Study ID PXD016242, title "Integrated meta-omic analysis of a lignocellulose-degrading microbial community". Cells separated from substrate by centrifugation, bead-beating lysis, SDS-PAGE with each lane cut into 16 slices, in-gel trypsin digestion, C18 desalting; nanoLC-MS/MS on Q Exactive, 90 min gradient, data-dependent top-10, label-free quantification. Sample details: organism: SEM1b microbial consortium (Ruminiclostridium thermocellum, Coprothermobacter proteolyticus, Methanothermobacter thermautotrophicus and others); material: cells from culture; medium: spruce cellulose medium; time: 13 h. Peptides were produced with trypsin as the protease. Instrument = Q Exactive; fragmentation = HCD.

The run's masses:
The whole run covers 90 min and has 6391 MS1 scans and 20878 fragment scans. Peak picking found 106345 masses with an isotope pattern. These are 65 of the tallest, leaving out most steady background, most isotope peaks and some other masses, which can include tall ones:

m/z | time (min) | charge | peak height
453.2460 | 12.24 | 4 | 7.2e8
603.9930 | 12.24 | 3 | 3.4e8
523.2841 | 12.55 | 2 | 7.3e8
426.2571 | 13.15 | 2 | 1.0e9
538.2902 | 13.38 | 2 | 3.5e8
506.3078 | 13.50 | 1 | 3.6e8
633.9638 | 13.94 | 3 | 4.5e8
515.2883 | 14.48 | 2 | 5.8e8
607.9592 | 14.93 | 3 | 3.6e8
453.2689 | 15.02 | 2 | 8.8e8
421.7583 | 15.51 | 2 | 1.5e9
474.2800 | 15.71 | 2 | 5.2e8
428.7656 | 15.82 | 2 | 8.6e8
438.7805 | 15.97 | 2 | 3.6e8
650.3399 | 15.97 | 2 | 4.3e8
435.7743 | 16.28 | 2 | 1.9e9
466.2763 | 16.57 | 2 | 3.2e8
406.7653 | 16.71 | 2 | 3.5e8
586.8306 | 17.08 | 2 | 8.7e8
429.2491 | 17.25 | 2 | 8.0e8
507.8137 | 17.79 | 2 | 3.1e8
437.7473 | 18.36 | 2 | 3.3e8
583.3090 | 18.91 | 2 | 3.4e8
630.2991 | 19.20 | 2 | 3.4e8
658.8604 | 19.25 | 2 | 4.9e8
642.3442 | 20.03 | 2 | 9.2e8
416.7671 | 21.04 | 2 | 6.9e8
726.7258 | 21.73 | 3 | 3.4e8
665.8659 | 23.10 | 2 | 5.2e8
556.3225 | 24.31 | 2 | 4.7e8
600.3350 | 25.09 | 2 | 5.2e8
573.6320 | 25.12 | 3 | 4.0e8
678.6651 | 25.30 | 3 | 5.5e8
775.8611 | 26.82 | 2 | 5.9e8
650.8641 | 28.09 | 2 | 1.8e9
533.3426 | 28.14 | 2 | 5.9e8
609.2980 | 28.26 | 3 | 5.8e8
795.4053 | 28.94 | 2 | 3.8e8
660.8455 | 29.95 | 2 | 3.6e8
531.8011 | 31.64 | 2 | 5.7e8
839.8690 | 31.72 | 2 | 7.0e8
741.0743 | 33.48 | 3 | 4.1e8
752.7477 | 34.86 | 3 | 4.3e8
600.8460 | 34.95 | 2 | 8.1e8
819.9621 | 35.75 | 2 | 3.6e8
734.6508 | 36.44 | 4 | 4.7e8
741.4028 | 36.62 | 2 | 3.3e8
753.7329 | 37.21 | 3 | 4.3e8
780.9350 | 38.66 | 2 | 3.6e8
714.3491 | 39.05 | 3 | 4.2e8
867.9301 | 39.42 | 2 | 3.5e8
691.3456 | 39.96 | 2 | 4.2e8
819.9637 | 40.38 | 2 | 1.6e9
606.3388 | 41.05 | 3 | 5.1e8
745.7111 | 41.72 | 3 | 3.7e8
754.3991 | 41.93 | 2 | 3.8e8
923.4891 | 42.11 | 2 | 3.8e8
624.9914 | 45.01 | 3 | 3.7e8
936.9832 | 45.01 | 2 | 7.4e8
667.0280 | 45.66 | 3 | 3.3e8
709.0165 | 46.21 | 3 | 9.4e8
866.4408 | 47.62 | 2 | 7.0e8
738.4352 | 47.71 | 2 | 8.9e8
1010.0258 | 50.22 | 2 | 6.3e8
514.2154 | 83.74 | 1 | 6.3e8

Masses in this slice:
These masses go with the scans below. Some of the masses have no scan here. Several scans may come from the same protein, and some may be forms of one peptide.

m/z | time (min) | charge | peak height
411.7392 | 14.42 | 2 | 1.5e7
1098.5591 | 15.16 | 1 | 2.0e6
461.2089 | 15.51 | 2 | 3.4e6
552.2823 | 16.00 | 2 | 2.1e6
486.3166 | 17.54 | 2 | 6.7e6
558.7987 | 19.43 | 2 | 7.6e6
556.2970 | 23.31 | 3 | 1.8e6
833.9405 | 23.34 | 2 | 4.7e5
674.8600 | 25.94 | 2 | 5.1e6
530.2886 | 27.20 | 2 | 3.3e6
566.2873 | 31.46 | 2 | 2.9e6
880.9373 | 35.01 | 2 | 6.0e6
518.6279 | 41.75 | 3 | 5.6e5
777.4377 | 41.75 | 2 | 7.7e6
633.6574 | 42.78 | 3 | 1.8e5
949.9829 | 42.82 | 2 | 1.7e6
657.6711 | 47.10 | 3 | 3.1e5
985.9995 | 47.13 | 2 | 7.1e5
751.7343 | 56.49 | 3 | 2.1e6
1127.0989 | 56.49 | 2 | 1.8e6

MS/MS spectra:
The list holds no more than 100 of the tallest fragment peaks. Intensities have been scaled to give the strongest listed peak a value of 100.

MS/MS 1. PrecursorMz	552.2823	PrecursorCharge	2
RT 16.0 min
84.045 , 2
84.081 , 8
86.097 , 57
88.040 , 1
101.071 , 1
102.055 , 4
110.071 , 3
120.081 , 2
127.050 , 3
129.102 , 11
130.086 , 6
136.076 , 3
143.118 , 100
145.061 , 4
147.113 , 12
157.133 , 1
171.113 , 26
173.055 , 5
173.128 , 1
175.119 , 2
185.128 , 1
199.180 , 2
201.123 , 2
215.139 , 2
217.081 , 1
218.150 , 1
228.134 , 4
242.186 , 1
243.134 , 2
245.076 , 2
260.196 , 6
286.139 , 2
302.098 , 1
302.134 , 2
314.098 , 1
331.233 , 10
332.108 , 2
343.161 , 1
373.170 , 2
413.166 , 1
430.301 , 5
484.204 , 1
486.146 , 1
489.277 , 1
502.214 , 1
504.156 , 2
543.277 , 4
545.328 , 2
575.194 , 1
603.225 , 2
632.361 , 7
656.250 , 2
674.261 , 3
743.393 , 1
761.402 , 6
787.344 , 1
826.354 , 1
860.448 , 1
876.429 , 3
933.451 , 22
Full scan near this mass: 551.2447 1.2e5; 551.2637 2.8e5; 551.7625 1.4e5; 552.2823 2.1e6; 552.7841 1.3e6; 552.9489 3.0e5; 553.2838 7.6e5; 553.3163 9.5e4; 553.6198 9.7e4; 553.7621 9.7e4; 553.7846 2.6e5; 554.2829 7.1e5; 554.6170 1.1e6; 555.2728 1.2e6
Fragment assignments:
  147.113 y1+
  260.196 y2+
  331.233 y3+
  430.301 y4+
  545.328 y5+
  632.361 y6+
  761.402 y7+
  876.429 y8+
  933.451 y9+
  171.113 b2+
  228.134 b3+
  343.161 b4+
  674.261 b7+
  129.102 y1-H2O+
  130.086 y1-NH3+
  242.186 y2-H2O+
  743.393 y7-H2O+
  656.250 b7-H2O+
  826.354 b9-H2O+
  143.118 a2+
  543.277 precursor-H2O++
  145.061 internal GD-CO
  157.133 internal AL-CO
  173.055 internal GD
  185.128 internal AL
  217.081 internal ES
  245.076 internal DE
  286.139 internal LGD
  302.098 internal GDE
  302.134 internal SDV
  314.098 internal DES-H2O
  332.108 internal DES
  373.170 internal SDVA
  84.045 immonium E-H2O
  84.081 immonium K-NH3
  86.097 immonium L/I
  88.040 immonium D
  102.055 immonium E
Proposed peptide: GLGDESDVALK
Assignment confidence: confident

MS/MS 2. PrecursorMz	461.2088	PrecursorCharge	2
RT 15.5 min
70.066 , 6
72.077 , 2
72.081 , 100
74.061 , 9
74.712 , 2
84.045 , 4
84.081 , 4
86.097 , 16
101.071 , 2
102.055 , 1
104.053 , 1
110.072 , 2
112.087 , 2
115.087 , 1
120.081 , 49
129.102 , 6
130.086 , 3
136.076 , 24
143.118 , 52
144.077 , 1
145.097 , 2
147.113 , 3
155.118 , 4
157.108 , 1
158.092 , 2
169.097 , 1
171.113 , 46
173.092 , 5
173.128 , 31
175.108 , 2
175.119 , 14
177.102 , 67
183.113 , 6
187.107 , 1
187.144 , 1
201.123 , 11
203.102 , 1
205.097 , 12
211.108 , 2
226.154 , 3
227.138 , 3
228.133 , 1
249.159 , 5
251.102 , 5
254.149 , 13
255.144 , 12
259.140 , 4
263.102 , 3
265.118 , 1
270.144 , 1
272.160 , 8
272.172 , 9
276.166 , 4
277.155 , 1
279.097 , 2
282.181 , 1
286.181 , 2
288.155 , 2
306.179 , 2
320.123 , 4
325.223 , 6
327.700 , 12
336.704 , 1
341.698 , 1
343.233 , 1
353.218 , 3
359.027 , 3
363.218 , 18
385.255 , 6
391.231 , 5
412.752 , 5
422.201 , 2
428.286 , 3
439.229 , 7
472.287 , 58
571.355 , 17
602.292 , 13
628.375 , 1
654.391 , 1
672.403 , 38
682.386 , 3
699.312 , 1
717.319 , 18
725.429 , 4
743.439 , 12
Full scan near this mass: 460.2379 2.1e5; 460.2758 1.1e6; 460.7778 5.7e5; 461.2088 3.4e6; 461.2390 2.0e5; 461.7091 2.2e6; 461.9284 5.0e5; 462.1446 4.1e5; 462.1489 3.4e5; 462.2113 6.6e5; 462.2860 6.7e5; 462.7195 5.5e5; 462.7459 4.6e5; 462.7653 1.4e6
Fragment assignments:
  175.119 y1+
  276.166 y2+
  439.229 y3+
  602.292 y4+
  717.319 y5+
  205.097 b2+
  320.123 b3+
  157.108 y1-H2O+
  158.092 y1-NH3+
  259.140 y2-NH3+
  422.201 y3-NH3+
  699.312 y5-H2O+
  177.102 a2+
  74.061 immonium T
  112.087 immonium R-NH3
  120.081 immonium F
  136.076 immonium Y
Proposed peptide: GFDYYTR
Assignment confidence: confident

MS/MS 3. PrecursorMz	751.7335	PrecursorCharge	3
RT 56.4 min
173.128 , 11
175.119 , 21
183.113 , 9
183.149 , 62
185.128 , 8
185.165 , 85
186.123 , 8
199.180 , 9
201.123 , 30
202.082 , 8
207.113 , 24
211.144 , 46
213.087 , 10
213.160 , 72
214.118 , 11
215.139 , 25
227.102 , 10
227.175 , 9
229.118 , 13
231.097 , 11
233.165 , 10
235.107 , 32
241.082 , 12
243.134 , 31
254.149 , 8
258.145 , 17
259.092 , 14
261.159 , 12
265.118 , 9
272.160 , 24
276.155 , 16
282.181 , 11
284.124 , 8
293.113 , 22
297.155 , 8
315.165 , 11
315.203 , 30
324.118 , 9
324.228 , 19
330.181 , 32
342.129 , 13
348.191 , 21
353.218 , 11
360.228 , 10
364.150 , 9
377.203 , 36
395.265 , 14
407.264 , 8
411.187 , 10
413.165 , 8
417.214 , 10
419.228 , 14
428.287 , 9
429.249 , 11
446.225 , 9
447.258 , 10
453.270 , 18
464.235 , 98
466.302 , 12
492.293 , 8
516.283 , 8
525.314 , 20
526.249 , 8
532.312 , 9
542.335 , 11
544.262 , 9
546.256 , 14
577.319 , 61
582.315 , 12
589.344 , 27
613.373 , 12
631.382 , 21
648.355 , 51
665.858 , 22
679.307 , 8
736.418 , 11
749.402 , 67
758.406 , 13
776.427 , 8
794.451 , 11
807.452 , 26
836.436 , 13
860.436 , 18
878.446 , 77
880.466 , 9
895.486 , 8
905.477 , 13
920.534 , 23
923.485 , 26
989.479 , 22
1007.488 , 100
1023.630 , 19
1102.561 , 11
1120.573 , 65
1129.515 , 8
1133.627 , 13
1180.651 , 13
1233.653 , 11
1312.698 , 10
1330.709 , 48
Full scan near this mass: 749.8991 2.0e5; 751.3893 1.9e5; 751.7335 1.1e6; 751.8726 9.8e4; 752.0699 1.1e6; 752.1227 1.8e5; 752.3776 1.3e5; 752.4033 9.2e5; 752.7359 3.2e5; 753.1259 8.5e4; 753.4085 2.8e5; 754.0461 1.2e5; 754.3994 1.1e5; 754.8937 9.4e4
Fragment assignments:
  276.155 y2+
  377.203 y3+
  464.235 y4+
  577.319 y5+
  648.355 y6+
  749.402 y7+
  878.446 y8+
  1007.488 y9+
  1120.573 y10+
  1233.653 y11+
  1330.709 y12+
  665.858 y12++
  213.160 b2+
  360.228 b3+
  447.258 b4+
  631.382 b6+
  794.451 b7+
  923.485 b8+
  1133.627 b10+
  258.145 y2-H2O+
  446.225 y4-H2O+
  860.436 y8-H2O+
  989.479 y9-H2O+
  1102.561 y10-H2O+
  1312.698 y12-H2O+
  429.249 b4-H2O+
  542.335 b5-H2O+
  613.373 b6-H2O+
  776.427 b7-H2O+
  905.477 b8-H2O+
  185.165 a2+
  895.486 a8+
  173.128 internal SL-CO
  183.113 internal SL-H2O
  183.149 internal PL-CO
  185.128 internal LA
  199.180 internal LL-CO
  201.123 internal SL
  207.113 internal FS-CO
  211.144 internal PL
  213.087 internal ET-H2O
  215.139 internal LE-CO
  227.102 internal EP
  227.175 internal LL
  231.097 internal ET
  233.165 internal LF-CO
  235.107 internal FS
  241.082 internal EE-H2O
  243.134 internal LE
  254.149 internal SLA-H2O
  259.092 internal EE
  261.159 internal LF
  265.118 internal YE-CO
  272.160 internal SLA
  293.113 internal YE
  324.228 internal PLL
  330.181 internal LFS-H2O
  348.191 internal LFS
  364.150 internal AYE
  419.228 internal FSLA
  453.270 internal EPLL
  582.315 internal PLLEE
Proposed peptide: VLFSLAYEPLLEETALSTEK
Assignment confidence: confident

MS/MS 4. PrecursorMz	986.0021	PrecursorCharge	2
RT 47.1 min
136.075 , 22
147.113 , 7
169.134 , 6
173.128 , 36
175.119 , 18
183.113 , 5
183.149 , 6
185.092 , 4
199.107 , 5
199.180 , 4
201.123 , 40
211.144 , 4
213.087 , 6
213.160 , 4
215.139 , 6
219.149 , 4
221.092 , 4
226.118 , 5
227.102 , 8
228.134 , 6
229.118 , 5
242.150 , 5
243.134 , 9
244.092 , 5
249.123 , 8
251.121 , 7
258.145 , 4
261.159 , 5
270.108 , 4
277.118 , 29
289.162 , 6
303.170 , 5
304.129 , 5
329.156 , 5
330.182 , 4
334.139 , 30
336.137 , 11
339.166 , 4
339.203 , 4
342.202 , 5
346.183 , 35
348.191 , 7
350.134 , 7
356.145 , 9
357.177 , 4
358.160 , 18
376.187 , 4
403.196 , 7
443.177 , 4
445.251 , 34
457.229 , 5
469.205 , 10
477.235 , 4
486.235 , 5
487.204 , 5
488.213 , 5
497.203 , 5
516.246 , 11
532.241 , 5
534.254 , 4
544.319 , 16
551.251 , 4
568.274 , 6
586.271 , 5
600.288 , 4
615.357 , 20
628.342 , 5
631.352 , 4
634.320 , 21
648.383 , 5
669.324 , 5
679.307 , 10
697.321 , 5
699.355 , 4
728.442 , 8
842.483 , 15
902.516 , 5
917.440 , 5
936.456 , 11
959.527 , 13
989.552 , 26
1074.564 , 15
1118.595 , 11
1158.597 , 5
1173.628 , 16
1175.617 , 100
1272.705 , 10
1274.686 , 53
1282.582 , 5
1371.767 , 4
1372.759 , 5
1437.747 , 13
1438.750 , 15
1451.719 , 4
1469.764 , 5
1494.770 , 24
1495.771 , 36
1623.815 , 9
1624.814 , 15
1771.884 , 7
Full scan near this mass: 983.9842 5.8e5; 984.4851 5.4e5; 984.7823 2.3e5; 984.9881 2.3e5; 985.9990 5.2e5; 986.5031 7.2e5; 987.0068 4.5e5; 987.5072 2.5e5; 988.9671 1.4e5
Fragment assignments:
  175.119 y1+
  289.162 y3+
  346.183 y4+
  445.251 y5+
  544.319 y6+
  615.357 y7+
  728.442 y8+
  842.483 y9+
  989.552 y10+
  1118.595 y11+
  1175.617 y12+
  1274.686 y13+
  1437.747 y14+
  1494.770 y15+
  1623.815 y16+
  201.123 b2+
  348.191 b3+
  477.235 b4+
  534.254 b5+
  697.321 b6+
  329.156 y4-NH3+
  1158.597 y12-NH3+
  183.113 b2-H2O+
  330.182 b3-H2O+
  516.246 b5-H2O+
  679.307 b6-H2O+
  173.128 a2+
  669.324 a6+
  221.092 internal GY
  228.134 internal NL
  249.123 internal FE-CO
  277.118 internal FE
  334.139 internal FEG
  350.134 internal EGY
  376.187 internal VFE
  497.203 internal FEGY
  136.075 immonium Y
  1438.750 y14+ isotope
  1495.771 y15+ isotope
  1624.814 y16+ isotope
Proposed peptide: TVFEGYVGEFNLAVVGGGR
Assignment confidence: confident

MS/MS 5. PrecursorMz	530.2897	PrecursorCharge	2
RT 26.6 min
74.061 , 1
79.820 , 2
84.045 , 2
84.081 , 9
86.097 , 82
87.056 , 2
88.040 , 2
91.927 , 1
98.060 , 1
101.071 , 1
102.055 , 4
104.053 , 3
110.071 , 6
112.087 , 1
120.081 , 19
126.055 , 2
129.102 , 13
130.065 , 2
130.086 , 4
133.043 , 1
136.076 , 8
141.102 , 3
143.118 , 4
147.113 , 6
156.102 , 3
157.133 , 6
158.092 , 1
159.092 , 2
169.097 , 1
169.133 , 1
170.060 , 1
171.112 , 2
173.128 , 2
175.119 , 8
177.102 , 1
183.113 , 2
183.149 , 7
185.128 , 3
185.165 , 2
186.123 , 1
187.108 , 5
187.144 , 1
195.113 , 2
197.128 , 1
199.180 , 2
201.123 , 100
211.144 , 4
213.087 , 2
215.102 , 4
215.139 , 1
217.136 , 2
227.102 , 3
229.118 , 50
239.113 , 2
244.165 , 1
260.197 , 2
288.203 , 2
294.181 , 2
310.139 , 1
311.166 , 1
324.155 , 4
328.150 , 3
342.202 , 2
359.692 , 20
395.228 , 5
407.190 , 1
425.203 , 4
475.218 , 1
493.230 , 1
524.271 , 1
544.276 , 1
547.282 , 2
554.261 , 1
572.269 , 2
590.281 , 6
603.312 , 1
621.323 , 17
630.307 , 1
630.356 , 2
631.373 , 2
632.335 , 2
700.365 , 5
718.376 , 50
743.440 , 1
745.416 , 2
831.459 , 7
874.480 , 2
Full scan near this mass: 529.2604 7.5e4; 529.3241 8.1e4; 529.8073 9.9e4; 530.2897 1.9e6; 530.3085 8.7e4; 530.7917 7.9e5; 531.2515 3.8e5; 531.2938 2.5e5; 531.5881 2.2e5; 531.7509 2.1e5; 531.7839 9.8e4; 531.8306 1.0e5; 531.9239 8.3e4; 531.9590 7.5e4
Fragment assignments:
  147.113 y1+
  294.181 y2+
  395.228 y3+
  524.271 y4+
  621.323 y5+
  311.166 y5++
  718.376 y6+
  359.692 y6++
  831.459 y7+
  229.118 b2+
  342.202 b3+
  129.102 y1-H2O+
  130.086 y1-NH3+
  603.312 y5-H2O+
  700.365 y6-H2O+
  88.040 a1+
  201.123 a2+
  183.149 internal LP-CO
  195.113 internal PP
  211.144 internal LP
  227.102 internal PE
  310.139 internal PET-H2O
  324.155 internal PPE
  328.150 internal PET
  425.203 internal PPET
  475.218 internal PETF
  572.269 internal PPETF
  74.061 immonium T
  84.045 immonium E-H2O
  84.081 immonium K-NH3
  86.097 immonium L/I
  102.055 immonium E
  120.081 immonium F
Proposed peptide: DILPPETFK
Assignment confidence: confident

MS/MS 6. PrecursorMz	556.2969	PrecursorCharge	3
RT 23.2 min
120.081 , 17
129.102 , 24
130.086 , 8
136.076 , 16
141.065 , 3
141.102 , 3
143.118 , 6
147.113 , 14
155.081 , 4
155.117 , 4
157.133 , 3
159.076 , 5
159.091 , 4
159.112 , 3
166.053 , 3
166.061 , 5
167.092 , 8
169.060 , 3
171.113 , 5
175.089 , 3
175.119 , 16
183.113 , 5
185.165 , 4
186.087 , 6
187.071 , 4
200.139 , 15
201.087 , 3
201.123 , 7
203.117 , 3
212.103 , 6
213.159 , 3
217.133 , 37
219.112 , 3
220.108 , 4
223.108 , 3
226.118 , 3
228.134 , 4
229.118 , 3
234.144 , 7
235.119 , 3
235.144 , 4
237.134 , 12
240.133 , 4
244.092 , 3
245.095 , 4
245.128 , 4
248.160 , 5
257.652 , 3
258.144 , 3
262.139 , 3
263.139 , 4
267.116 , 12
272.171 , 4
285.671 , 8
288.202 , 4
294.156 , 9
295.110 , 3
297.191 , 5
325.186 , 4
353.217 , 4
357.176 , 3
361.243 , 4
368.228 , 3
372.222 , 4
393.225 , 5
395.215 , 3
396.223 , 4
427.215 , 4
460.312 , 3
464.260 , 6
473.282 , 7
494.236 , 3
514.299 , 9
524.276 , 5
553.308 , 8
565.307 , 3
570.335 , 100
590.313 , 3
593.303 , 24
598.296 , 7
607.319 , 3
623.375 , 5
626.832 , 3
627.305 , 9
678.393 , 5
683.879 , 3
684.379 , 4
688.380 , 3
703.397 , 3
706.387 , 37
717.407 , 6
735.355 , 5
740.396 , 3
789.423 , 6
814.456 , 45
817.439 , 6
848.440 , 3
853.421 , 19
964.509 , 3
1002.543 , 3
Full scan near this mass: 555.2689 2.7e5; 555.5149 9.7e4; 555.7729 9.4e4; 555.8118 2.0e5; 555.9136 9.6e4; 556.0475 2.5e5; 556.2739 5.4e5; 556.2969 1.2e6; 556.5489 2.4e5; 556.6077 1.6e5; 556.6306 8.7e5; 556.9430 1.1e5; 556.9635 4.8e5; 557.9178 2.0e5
Fragment assignments:
  175.119 y1+
  473.282 y5+
  570.335 y6+
  285.671 y6++
  717.407 y7+
  814.456 y8+
  237.134 b2+
  294.156 b3+
  393.225 b4+
  464.260 b5+
  593.303 b6+
  706.387 b7+
  853.421 b8+
  427.215 b8++
  553.308 y6-NH3+
  688.380 b7-H2O+
  789.423 b8-CH4SO+
  565.307 a6+
  678.393 a7+
  143.118 internal VA-CO
  155.081 internal PG
  171.113 internal VA
  201.087 internal AE
  212.103 internal PGG
  217.133 internal PF-CO
  228.134 internal GVA
  245.095 internal M[+15.9949]P
  245.128 internal PF
  325.186 internal PGGL
  357.176 internal GVAE
  396.223 internal PGGLA
  120.081 immonium F
Proposed peptide: VHGVAELM[+15.9949]PFPGGLAR
Assignment confidence: confident

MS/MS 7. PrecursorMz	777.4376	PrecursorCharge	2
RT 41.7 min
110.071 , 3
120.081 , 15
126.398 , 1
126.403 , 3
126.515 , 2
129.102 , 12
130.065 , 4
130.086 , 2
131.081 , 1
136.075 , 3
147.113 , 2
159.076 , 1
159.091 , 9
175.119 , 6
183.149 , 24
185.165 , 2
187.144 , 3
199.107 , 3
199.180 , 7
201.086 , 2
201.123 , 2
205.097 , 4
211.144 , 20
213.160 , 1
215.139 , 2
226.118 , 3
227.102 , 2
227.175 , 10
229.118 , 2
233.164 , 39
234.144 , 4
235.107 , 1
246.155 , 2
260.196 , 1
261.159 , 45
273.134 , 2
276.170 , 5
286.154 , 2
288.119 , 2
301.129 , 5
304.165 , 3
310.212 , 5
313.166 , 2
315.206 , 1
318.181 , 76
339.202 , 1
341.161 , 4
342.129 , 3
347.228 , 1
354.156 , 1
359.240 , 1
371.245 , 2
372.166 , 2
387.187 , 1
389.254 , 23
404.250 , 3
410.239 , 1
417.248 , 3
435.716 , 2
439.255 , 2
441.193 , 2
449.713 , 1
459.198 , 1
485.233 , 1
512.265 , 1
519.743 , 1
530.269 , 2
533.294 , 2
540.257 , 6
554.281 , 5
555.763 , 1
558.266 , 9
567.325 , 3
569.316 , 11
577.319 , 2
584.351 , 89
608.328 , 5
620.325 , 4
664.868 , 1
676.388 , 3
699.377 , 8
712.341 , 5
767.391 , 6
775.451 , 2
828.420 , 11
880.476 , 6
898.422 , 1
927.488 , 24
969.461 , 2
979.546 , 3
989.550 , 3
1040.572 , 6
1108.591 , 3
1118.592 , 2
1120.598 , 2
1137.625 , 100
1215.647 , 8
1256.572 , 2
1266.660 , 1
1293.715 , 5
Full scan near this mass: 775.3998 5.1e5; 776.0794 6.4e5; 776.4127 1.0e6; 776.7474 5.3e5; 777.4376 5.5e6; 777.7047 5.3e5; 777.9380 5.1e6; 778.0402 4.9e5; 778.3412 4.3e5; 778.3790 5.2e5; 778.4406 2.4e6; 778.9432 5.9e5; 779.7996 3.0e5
Fragment assignments:
  175.119 y1+
  246.155 y2+
  359.240 y3+
  584.351 y5+
  699.377 y6+
  828.420 y7+
  927.488 y8+
  1040.572 y9+
  1137.625 y10+
  569.316 y10++
  1293.715 y12+
  261.159 b2+
  318.181 b3+
  417.248 b4+
  567.325 y5-NH3+
  1120.598 y10-NH3+
  233.164 a2+
  389.254 a4+
  183.149 internal PI-CO
  185.165 internal IV-CO
  201.123 internal VE-CO
  205.097 internal FG
  211.144 internal PI
  213.160 internal IV
  226.118 internal PQ
  229.118 internal VE
  304.165 internal FGV
  310.212 internal VPI
  339.202 internal PQL
  342.129 internal EDP
  410.239 internal PQLA
  439.255 internal PIVE
  554.281 internal PIVED
  120.081 immonium F
Proposed peptide: LFGVPIVEDPQLAR
Assignment confidence: confident

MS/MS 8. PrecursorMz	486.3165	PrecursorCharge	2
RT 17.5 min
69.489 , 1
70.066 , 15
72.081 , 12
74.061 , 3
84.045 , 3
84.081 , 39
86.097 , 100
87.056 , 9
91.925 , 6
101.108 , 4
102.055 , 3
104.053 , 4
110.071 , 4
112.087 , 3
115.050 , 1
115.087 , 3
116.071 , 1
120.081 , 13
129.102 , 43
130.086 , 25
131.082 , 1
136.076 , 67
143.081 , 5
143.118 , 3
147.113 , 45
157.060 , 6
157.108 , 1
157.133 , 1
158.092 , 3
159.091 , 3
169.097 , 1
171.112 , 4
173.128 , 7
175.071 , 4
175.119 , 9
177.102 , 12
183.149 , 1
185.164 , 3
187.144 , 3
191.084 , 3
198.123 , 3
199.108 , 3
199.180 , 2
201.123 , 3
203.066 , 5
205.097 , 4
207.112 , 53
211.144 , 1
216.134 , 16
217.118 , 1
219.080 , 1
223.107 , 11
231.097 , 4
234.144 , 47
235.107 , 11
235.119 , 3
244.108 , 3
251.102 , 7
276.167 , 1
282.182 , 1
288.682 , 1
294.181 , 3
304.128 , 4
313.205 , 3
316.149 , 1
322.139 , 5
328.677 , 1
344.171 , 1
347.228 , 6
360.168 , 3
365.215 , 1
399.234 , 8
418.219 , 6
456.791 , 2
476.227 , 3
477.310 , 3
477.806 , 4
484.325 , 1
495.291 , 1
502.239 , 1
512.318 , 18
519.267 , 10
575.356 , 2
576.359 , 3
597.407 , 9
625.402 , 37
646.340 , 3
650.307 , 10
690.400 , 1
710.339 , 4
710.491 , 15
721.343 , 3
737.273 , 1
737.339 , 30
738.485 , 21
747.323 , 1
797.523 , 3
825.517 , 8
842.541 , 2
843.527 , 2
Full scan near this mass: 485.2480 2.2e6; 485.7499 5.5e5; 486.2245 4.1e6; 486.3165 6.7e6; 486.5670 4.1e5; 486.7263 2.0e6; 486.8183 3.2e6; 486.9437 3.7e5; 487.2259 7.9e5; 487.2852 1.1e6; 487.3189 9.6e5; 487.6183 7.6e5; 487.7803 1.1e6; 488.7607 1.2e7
Fragment assignments:
  147.113 y1+
  234.144 y2+
  347.228 y3+
  399.234 b3+
  512.318 b4+
  625.402 b5+
  313.205 b5++
  738.485 b6+
  825.517 b7+
  129.102 y1-H2O+
  130.086 y1-NH3+
  216.134 y2-H2O+
  217.118 y2-NH3+
  495.291 b4-NH3+
  484.325 a4+
  597.407 a5+
  710.491 a6+
  797.523 a7+
  477.310 precursor-H2O++
  477.806 precursor-NH3++
  84.045 immonium E-H2O
  84.081 immonium K-NH3
  86.097 immonium L/I
  101.108 immonium K
  102.055 immonium E
  112.087 immonium R-NH3
Proposed peptide: RLEILLSK
Assignment confidence: fairly confident

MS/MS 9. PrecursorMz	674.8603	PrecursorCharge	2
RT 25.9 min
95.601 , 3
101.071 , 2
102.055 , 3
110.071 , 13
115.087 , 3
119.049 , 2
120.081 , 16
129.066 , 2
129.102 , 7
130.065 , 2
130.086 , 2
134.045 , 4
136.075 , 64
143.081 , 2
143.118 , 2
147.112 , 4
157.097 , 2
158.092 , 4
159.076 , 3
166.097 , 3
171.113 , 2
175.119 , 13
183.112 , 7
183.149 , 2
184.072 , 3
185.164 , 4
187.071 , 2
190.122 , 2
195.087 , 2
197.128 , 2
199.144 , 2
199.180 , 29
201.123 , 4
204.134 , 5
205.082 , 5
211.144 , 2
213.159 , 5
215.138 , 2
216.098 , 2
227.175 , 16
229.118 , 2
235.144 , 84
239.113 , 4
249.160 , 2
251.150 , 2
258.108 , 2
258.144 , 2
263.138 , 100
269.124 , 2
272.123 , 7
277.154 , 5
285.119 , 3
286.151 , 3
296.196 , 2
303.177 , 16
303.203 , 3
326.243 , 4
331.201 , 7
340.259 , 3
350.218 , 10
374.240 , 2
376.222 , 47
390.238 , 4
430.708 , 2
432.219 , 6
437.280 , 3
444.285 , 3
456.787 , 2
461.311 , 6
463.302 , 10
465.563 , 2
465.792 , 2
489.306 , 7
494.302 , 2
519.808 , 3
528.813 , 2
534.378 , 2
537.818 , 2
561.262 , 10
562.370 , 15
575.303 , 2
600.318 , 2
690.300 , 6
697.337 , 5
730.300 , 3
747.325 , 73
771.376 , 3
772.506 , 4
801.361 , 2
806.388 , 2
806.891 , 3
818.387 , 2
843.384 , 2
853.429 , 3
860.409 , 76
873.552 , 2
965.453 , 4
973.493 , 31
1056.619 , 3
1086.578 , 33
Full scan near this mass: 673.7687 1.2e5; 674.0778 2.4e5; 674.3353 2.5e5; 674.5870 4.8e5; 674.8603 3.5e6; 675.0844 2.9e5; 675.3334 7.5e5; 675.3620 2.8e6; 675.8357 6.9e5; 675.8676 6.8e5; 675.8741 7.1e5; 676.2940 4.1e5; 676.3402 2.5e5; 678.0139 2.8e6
Fragment assignments:
  175.119 y1+
  303.177 y2+
  432.219 y3+
  561.262 y4+
  690.300 y5+
  747.325 y6+
  860.409 y7+
  430.708 y7++
  973.493 y8+
  1086.578 y9+
  263.138 b2+
  376.222 b3+
  489.306 b4+
  158.092 y1-NH3+
  286.151 y2-NH3+
  730.300 y6-NH3+
  843.384 y7-NH3+
  235.144 a2+
  461.311 a4+
  143.118 internal LG-CO
  159.076 internal GE-CO
  171.113 internal LG
  185.164 internal VL-CO
  187.071 internal GE
  199.180 internal LI-CO
  213.159 internal VL
  227.175 internal LI
  258.108 internal EQ
  326.243 internal VLI
  340.259 internal LIL
  101.071 immonium Q
  102.055 immonium E
  136.075 immonium Y
Proposed peptide: YVLILGEEEQR
Assignment confidence: confident

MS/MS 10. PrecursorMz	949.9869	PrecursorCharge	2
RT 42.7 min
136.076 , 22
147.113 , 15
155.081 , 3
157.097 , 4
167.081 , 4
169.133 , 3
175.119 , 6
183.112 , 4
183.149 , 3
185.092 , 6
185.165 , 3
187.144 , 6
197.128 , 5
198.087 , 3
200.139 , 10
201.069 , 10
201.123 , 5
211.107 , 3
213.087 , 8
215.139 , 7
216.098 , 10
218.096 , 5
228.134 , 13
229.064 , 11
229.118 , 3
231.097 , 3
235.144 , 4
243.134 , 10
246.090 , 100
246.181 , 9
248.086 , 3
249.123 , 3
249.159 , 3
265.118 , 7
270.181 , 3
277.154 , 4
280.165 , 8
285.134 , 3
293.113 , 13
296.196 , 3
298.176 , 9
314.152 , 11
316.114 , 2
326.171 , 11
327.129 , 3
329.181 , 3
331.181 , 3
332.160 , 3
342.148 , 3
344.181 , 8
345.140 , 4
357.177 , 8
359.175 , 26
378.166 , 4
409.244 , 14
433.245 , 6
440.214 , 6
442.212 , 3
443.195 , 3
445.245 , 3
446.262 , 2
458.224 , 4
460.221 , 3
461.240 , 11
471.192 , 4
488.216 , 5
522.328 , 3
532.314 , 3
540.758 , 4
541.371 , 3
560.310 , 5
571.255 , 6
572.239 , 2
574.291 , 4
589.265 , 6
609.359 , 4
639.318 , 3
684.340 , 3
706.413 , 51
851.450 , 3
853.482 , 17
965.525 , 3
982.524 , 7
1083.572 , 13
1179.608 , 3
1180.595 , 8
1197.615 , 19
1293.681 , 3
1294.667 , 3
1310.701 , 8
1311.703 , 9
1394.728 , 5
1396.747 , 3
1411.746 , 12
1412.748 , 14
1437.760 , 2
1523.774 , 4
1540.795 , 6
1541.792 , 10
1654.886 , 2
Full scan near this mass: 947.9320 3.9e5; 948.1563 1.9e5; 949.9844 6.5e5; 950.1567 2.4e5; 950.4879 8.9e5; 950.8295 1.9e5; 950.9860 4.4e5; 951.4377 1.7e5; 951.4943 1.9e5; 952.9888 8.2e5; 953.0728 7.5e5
Fragment assignments:
  147.113 y1+
  246.181 y2+
  409.244 y3+
  522.328 y4+
  609.359 y5+
  706.413 y6+
  853.482 y7+
  982.524 y8+
  1083.572 y9+
  1197.615 y10+
  1310.701 y11+
  1411.746 y12+
  1540.795 y13+
  246.090 b2+
  359.175 b3+
  488.216 b4+
  589.265 b5+
  1179.608 y10-H2O+
  1180.595 y10-NH3+
  1293.681 y11-NH3+
  1394.728 y12-NH3+
  1523.774 y13-NH3+
  229.064 b2-NH3+
  342.148 b3-NH3+
  471.192 b4-NH3+
  571.255 b5-H2O+
  572.239 b5-NH3+
  684.340 b6-H2O+
  218.096 a2+
  331.181 a3+
  460.221 a4+
  157.097 internal PS-CO
  167.081 internal PS-H2O
  183.112 internal SL-H2O
  185.092 internal PS
  187.144 internal TL-CO
  197.128 internal TL-H2O
  198.087 internal NT-H2O
  200.139 internal NI-CO
  201.123 internal SL
  213.087 internal ET-H2O
  215.139 internal TL
  216.098 internal NT
  228.134 internal NI
  231.097 internal ET
  243.134 internal IE
  249.159 internal LY-CO
  277.154 internal LY
  280.165 internal PSL-H2O
  298.176 internal PSL
  314.152 internal FPS-H2O
  326.171 internal IET-H2O
  327.129 internal NTE-H2O
  329.181 internal TLN
  332.160 internal FPS
  344.181 internal IET
  345.140 internal NTE
  357.177 internal NIE
  378.166 internal TEF
  445.245 internal FPSL
  458.224 internal NIET
  461.240 internal PSLY
  560.310 internal PSLYV
  136.076 immonium Y
  1311.703 y11+ isotope
  1412.748 y12+ isotope
  1541.792 y13+ isotope
Proposed peptide: MNIETLNTEFPSLYVK
Assignment confidence: confident

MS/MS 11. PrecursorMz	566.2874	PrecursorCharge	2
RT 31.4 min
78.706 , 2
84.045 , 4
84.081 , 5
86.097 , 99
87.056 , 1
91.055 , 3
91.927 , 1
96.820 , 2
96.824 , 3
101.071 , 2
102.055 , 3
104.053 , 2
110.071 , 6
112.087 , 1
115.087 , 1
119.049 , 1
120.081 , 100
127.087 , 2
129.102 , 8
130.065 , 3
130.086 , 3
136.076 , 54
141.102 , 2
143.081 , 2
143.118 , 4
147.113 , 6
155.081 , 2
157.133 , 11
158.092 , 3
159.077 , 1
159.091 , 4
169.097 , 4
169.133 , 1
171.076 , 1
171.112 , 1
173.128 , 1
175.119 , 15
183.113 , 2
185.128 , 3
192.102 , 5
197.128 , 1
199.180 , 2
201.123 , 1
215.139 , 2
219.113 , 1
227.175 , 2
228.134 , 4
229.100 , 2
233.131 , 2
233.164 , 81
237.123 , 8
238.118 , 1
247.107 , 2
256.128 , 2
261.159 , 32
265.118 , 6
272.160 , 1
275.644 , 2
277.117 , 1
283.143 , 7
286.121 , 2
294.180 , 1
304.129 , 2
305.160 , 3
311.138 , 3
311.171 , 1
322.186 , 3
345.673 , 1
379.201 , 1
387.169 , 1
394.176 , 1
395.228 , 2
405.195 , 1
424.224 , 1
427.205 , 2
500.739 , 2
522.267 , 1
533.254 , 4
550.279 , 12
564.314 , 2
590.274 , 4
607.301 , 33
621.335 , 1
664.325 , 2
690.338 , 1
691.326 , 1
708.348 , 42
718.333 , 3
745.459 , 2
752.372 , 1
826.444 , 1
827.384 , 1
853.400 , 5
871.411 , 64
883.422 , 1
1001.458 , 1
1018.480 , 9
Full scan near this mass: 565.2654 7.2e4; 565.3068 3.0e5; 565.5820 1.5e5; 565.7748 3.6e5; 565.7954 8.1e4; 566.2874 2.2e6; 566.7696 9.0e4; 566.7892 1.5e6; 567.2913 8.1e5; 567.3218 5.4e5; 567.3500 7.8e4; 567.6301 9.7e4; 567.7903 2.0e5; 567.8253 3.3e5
Fragment assignments:
  175.119 y1+
  322.186 y2+
  550.279 y4+
  275.644 y4++
  607.301 y5+
  708.348 y6+
  871.411 y7+
  1018.480 y8+
  261.159 b2+
  424.224 b3+
  158.092 y1-NH3+
  305.160 y2-NH3+
  533.254 y4-NH3+
  590.274 y5-NH3+
  690.338 y6-H2O+
  691.326 y6-NH3+
  345.673 y6-H2O++
  853.400 y7-H2O+
  427.205 y7-H2O++
  1001.458 y8-NH3+
  500.739 y8-H2O++
  233.164 a2+
  127.087 internal GP-CO
  155.081 internal GP
  159.077 internal TG
  229.100 internal PM
  237.123 internal YT-CO
  238.118 internal TGP-H2O
  247.107 internal YT-H2O
  256.128 internal TGP
  265.118 internal YT
  283.143 internal FY-CO
  286.121 internal GPM
  311.138 internal FY
  387.169 internal TGPM
  86.097 immonium L/I
  104.053 immonium M
  112.087 immonium R-NH3
  120.081 immonium F
  136.076 immonium Y
Proposed peptide: LFYTGPMFR
Assignment confidence: confident

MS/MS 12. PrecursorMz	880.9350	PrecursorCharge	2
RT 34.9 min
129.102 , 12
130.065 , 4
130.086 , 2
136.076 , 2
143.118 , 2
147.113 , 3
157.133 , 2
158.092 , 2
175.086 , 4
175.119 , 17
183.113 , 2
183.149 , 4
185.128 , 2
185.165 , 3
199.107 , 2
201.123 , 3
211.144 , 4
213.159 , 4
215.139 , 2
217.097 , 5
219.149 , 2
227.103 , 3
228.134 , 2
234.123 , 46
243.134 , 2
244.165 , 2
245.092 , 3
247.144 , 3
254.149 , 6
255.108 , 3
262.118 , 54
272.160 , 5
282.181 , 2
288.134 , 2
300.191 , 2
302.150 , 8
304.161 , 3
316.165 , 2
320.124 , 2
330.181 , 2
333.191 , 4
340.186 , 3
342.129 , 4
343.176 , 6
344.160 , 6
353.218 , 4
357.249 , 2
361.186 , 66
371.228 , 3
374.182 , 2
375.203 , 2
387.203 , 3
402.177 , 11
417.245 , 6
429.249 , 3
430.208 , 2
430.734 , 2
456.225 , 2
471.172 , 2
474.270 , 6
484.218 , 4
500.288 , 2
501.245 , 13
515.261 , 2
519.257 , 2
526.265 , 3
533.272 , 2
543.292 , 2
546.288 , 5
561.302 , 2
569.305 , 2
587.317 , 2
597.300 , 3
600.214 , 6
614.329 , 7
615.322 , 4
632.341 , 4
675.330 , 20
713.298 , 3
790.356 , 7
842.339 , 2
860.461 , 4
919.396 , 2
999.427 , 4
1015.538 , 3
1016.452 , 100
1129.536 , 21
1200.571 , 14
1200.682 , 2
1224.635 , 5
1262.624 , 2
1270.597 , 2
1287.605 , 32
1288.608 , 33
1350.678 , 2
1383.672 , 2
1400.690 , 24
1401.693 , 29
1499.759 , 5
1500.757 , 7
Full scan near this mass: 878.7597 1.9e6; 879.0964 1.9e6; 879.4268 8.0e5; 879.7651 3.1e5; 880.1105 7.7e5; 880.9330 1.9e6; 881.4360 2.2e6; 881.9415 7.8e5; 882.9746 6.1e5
Fragment assignments:
  175.119 y1+
  304.161 y2+
  417.245 y3+
  546.288 y4+
  675.330 y5+
  790.356 y6+
  919.396 y7+
  1016.452 y8+
  1129.536 y9+
  1200.571 y10+
  1287.605 y11+
  1400.690 y12+
  1499.759 y13+
  262.118 b2+
  361.186 b3+
  474.270 b4+
  561.302 b5+
  632.341 b6+
  158.092 y1-NH3+
  999.427 y8-NH3+
  1383.672 y12-NH3+
  245.092 b2-NH3+
  343.176 b3-H2O+
  344.160 b3-NH3+
  543.292 b5-H2O+
  614.329 b6-H2O+
  234.123 a2+
  333.191 a3+
  157.133 internal AI-CO
  183.113 internal LS-H2O
  183.149 internal IP-CO
  185.128 internal AI
  185.165 internal VL-CO
  199.107 internal PE-CO
  201.123 internal LS
  211.144 internal IP
  213.159 internal VL
  215.139 internal EI-CO
  219.149 internal FV-CO
  227.103 internal PE
  243.134 internal EI
  247.144 internal FV
  254.149 internal LSA-H2O
  272.160 internal LSA
  282.181 internal AIP
  300.191 internal VLS
  340.186 internal IPE
  342.129 internal PED
  371.228 internal VLSA
  471.172 internal PEDE
  600.214 internal PEDEE
  713.298 internal PEDEEI
  1288.608 y11+ isotope
  1401.693 y12+ isotope
  1500.757 y13+ isotope
Proposed peptide: NFVLSAIPEDEEIER
Assignment confidence: confident

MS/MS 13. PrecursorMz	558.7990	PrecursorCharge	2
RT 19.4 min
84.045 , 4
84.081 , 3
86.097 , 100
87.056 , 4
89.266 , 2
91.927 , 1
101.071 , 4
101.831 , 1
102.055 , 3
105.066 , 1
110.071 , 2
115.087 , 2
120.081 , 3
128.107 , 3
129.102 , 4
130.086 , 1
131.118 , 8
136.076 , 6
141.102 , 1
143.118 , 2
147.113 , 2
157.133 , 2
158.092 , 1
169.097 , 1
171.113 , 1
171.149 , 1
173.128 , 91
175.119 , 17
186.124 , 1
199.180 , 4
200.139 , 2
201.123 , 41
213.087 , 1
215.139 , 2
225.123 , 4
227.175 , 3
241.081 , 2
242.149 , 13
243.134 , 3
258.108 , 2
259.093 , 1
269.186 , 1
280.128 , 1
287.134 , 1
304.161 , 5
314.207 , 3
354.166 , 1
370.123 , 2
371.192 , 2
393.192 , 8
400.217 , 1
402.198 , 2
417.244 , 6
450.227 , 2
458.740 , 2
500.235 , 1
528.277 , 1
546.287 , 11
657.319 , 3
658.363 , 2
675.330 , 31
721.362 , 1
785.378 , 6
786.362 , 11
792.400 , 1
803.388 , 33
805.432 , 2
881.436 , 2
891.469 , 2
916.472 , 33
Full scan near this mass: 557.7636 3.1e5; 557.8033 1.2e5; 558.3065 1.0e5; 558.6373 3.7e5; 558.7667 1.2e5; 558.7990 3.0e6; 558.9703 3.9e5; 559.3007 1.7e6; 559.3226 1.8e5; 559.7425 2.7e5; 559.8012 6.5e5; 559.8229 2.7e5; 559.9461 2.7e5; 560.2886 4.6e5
Fragment assignments:
  175.119 y1+
  304.161 y2+
  417.244 y3+
  546.287 y4+
  675.330 y5+
  803.388 y6+
  402.198 y6++
  916.472 y7+
  458.740 y7++
  201.123 b2+
  314.207 b3+
  158.092 y1-NH3+
  287.134 y2-NH3+
  400.217 y3-NH3+
  528.277 y4-H2O+
  657.319 y5-H2O+
  785.378 y6-H2O+
  786.362 y6-NH3+
  393.192 y6-H2O++
  450.227 y7-NH3++
  173.128 a2+
  199.180 internal II-CO
  215.139 internal EI-CO
  225.123 internal EI-H2O
  227.175 internal II
  241.081 internal EE-H2O
  242.149 internal IQ
  243.134 internal EI
  258.108 internal QE
  259.093 internal EE
  371.192 internal IQE
  500.235 internal IQEE
  84.045 immonium E-H2O
  86.097 immonium L/I
  101.071 immonium Q
  102.055 immonium E
Proposed peptide: SIIQEEIER
Assignment confidence: confident

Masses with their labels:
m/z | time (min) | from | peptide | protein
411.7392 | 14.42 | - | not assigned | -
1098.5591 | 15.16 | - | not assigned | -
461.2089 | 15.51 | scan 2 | GFDYYTR | hisS
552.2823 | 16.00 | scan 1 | GLGDESDVALK | hisS
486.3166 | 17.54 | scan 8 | RLEILLSK | hisS
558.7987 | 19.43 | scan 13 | SIIQEEIER | Zinc protease, putative (B5Y7Z9)
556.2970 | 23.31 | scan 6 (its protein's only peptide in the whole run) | VHGVAELM[+15.9949]PFPGGLAR | Sarcosine oxidase alpha subunit (B5Y792) (rests on one peptide)
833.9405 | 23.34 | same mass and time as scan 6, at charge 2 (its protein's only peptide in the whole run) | VHGVAELM[+15.9949]PFPGGLAR | Sarcosine oxidase alpha subunit (B5Y792) (rests on one peptide)
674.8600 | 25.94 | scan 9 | YVLILGEEEQR | hisS
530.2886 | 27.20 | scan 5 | DILPPETFK | hisS
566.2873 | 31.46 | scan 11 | LFYTGPMFR | hisS
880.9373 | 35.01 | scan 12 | NFVLSAIPEDEEIER | hisS
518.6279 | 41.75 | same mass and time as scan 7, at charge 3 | LFGVPIVEDPQLAR | hisS
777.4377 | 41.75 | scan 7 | LFGVPIVEDPQLAR | hisS
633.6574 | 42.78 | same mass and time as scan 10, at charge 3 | MNIETLNTEFPSLYVK | Zinc protease, putative (B5Y7Z9)
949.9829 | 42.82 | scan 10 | MNIETLNTEFPSLYVK | Zinc protease, putative (B5Y7Z9)
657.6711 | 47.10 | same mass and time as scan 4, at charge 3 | TVFEGYVGEFNLAVVGGGR | hisS
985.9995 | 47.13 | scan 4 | TVFEGYVGEFNLAVVGGGR | hisS
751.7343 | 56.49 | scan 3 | VLFSLAYEPLLEETALSTEK | Zinc protease, putative (B5Y7Z9)
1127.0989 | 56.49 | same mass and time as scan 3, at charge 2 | VLFSLAYEPLLEETALSTEK | Zinc protease, putative (B5Y7Z9)

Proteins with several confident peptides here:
- Scans 1, 2, 4, 5, 7, 8, 9, 11 and 12: 9 peptides of Histidine--tRNA ligase (hisS, B5Y8L3, Coprothermobacter proteolyticus). These scans cover residues 10-18, 21-28, 52-62, 102-110, 178-192, 239-278 and 371-381 of its 406 residues.
- Scans 3, 10 and 13: 3 peptides of Zinc protease, putative (COPRO5265_0537, B5Y7Z9, Coprothermobacter proteolyticus). These scans cover residues 1-16, 100-119 and 311-319 of its 402 residues.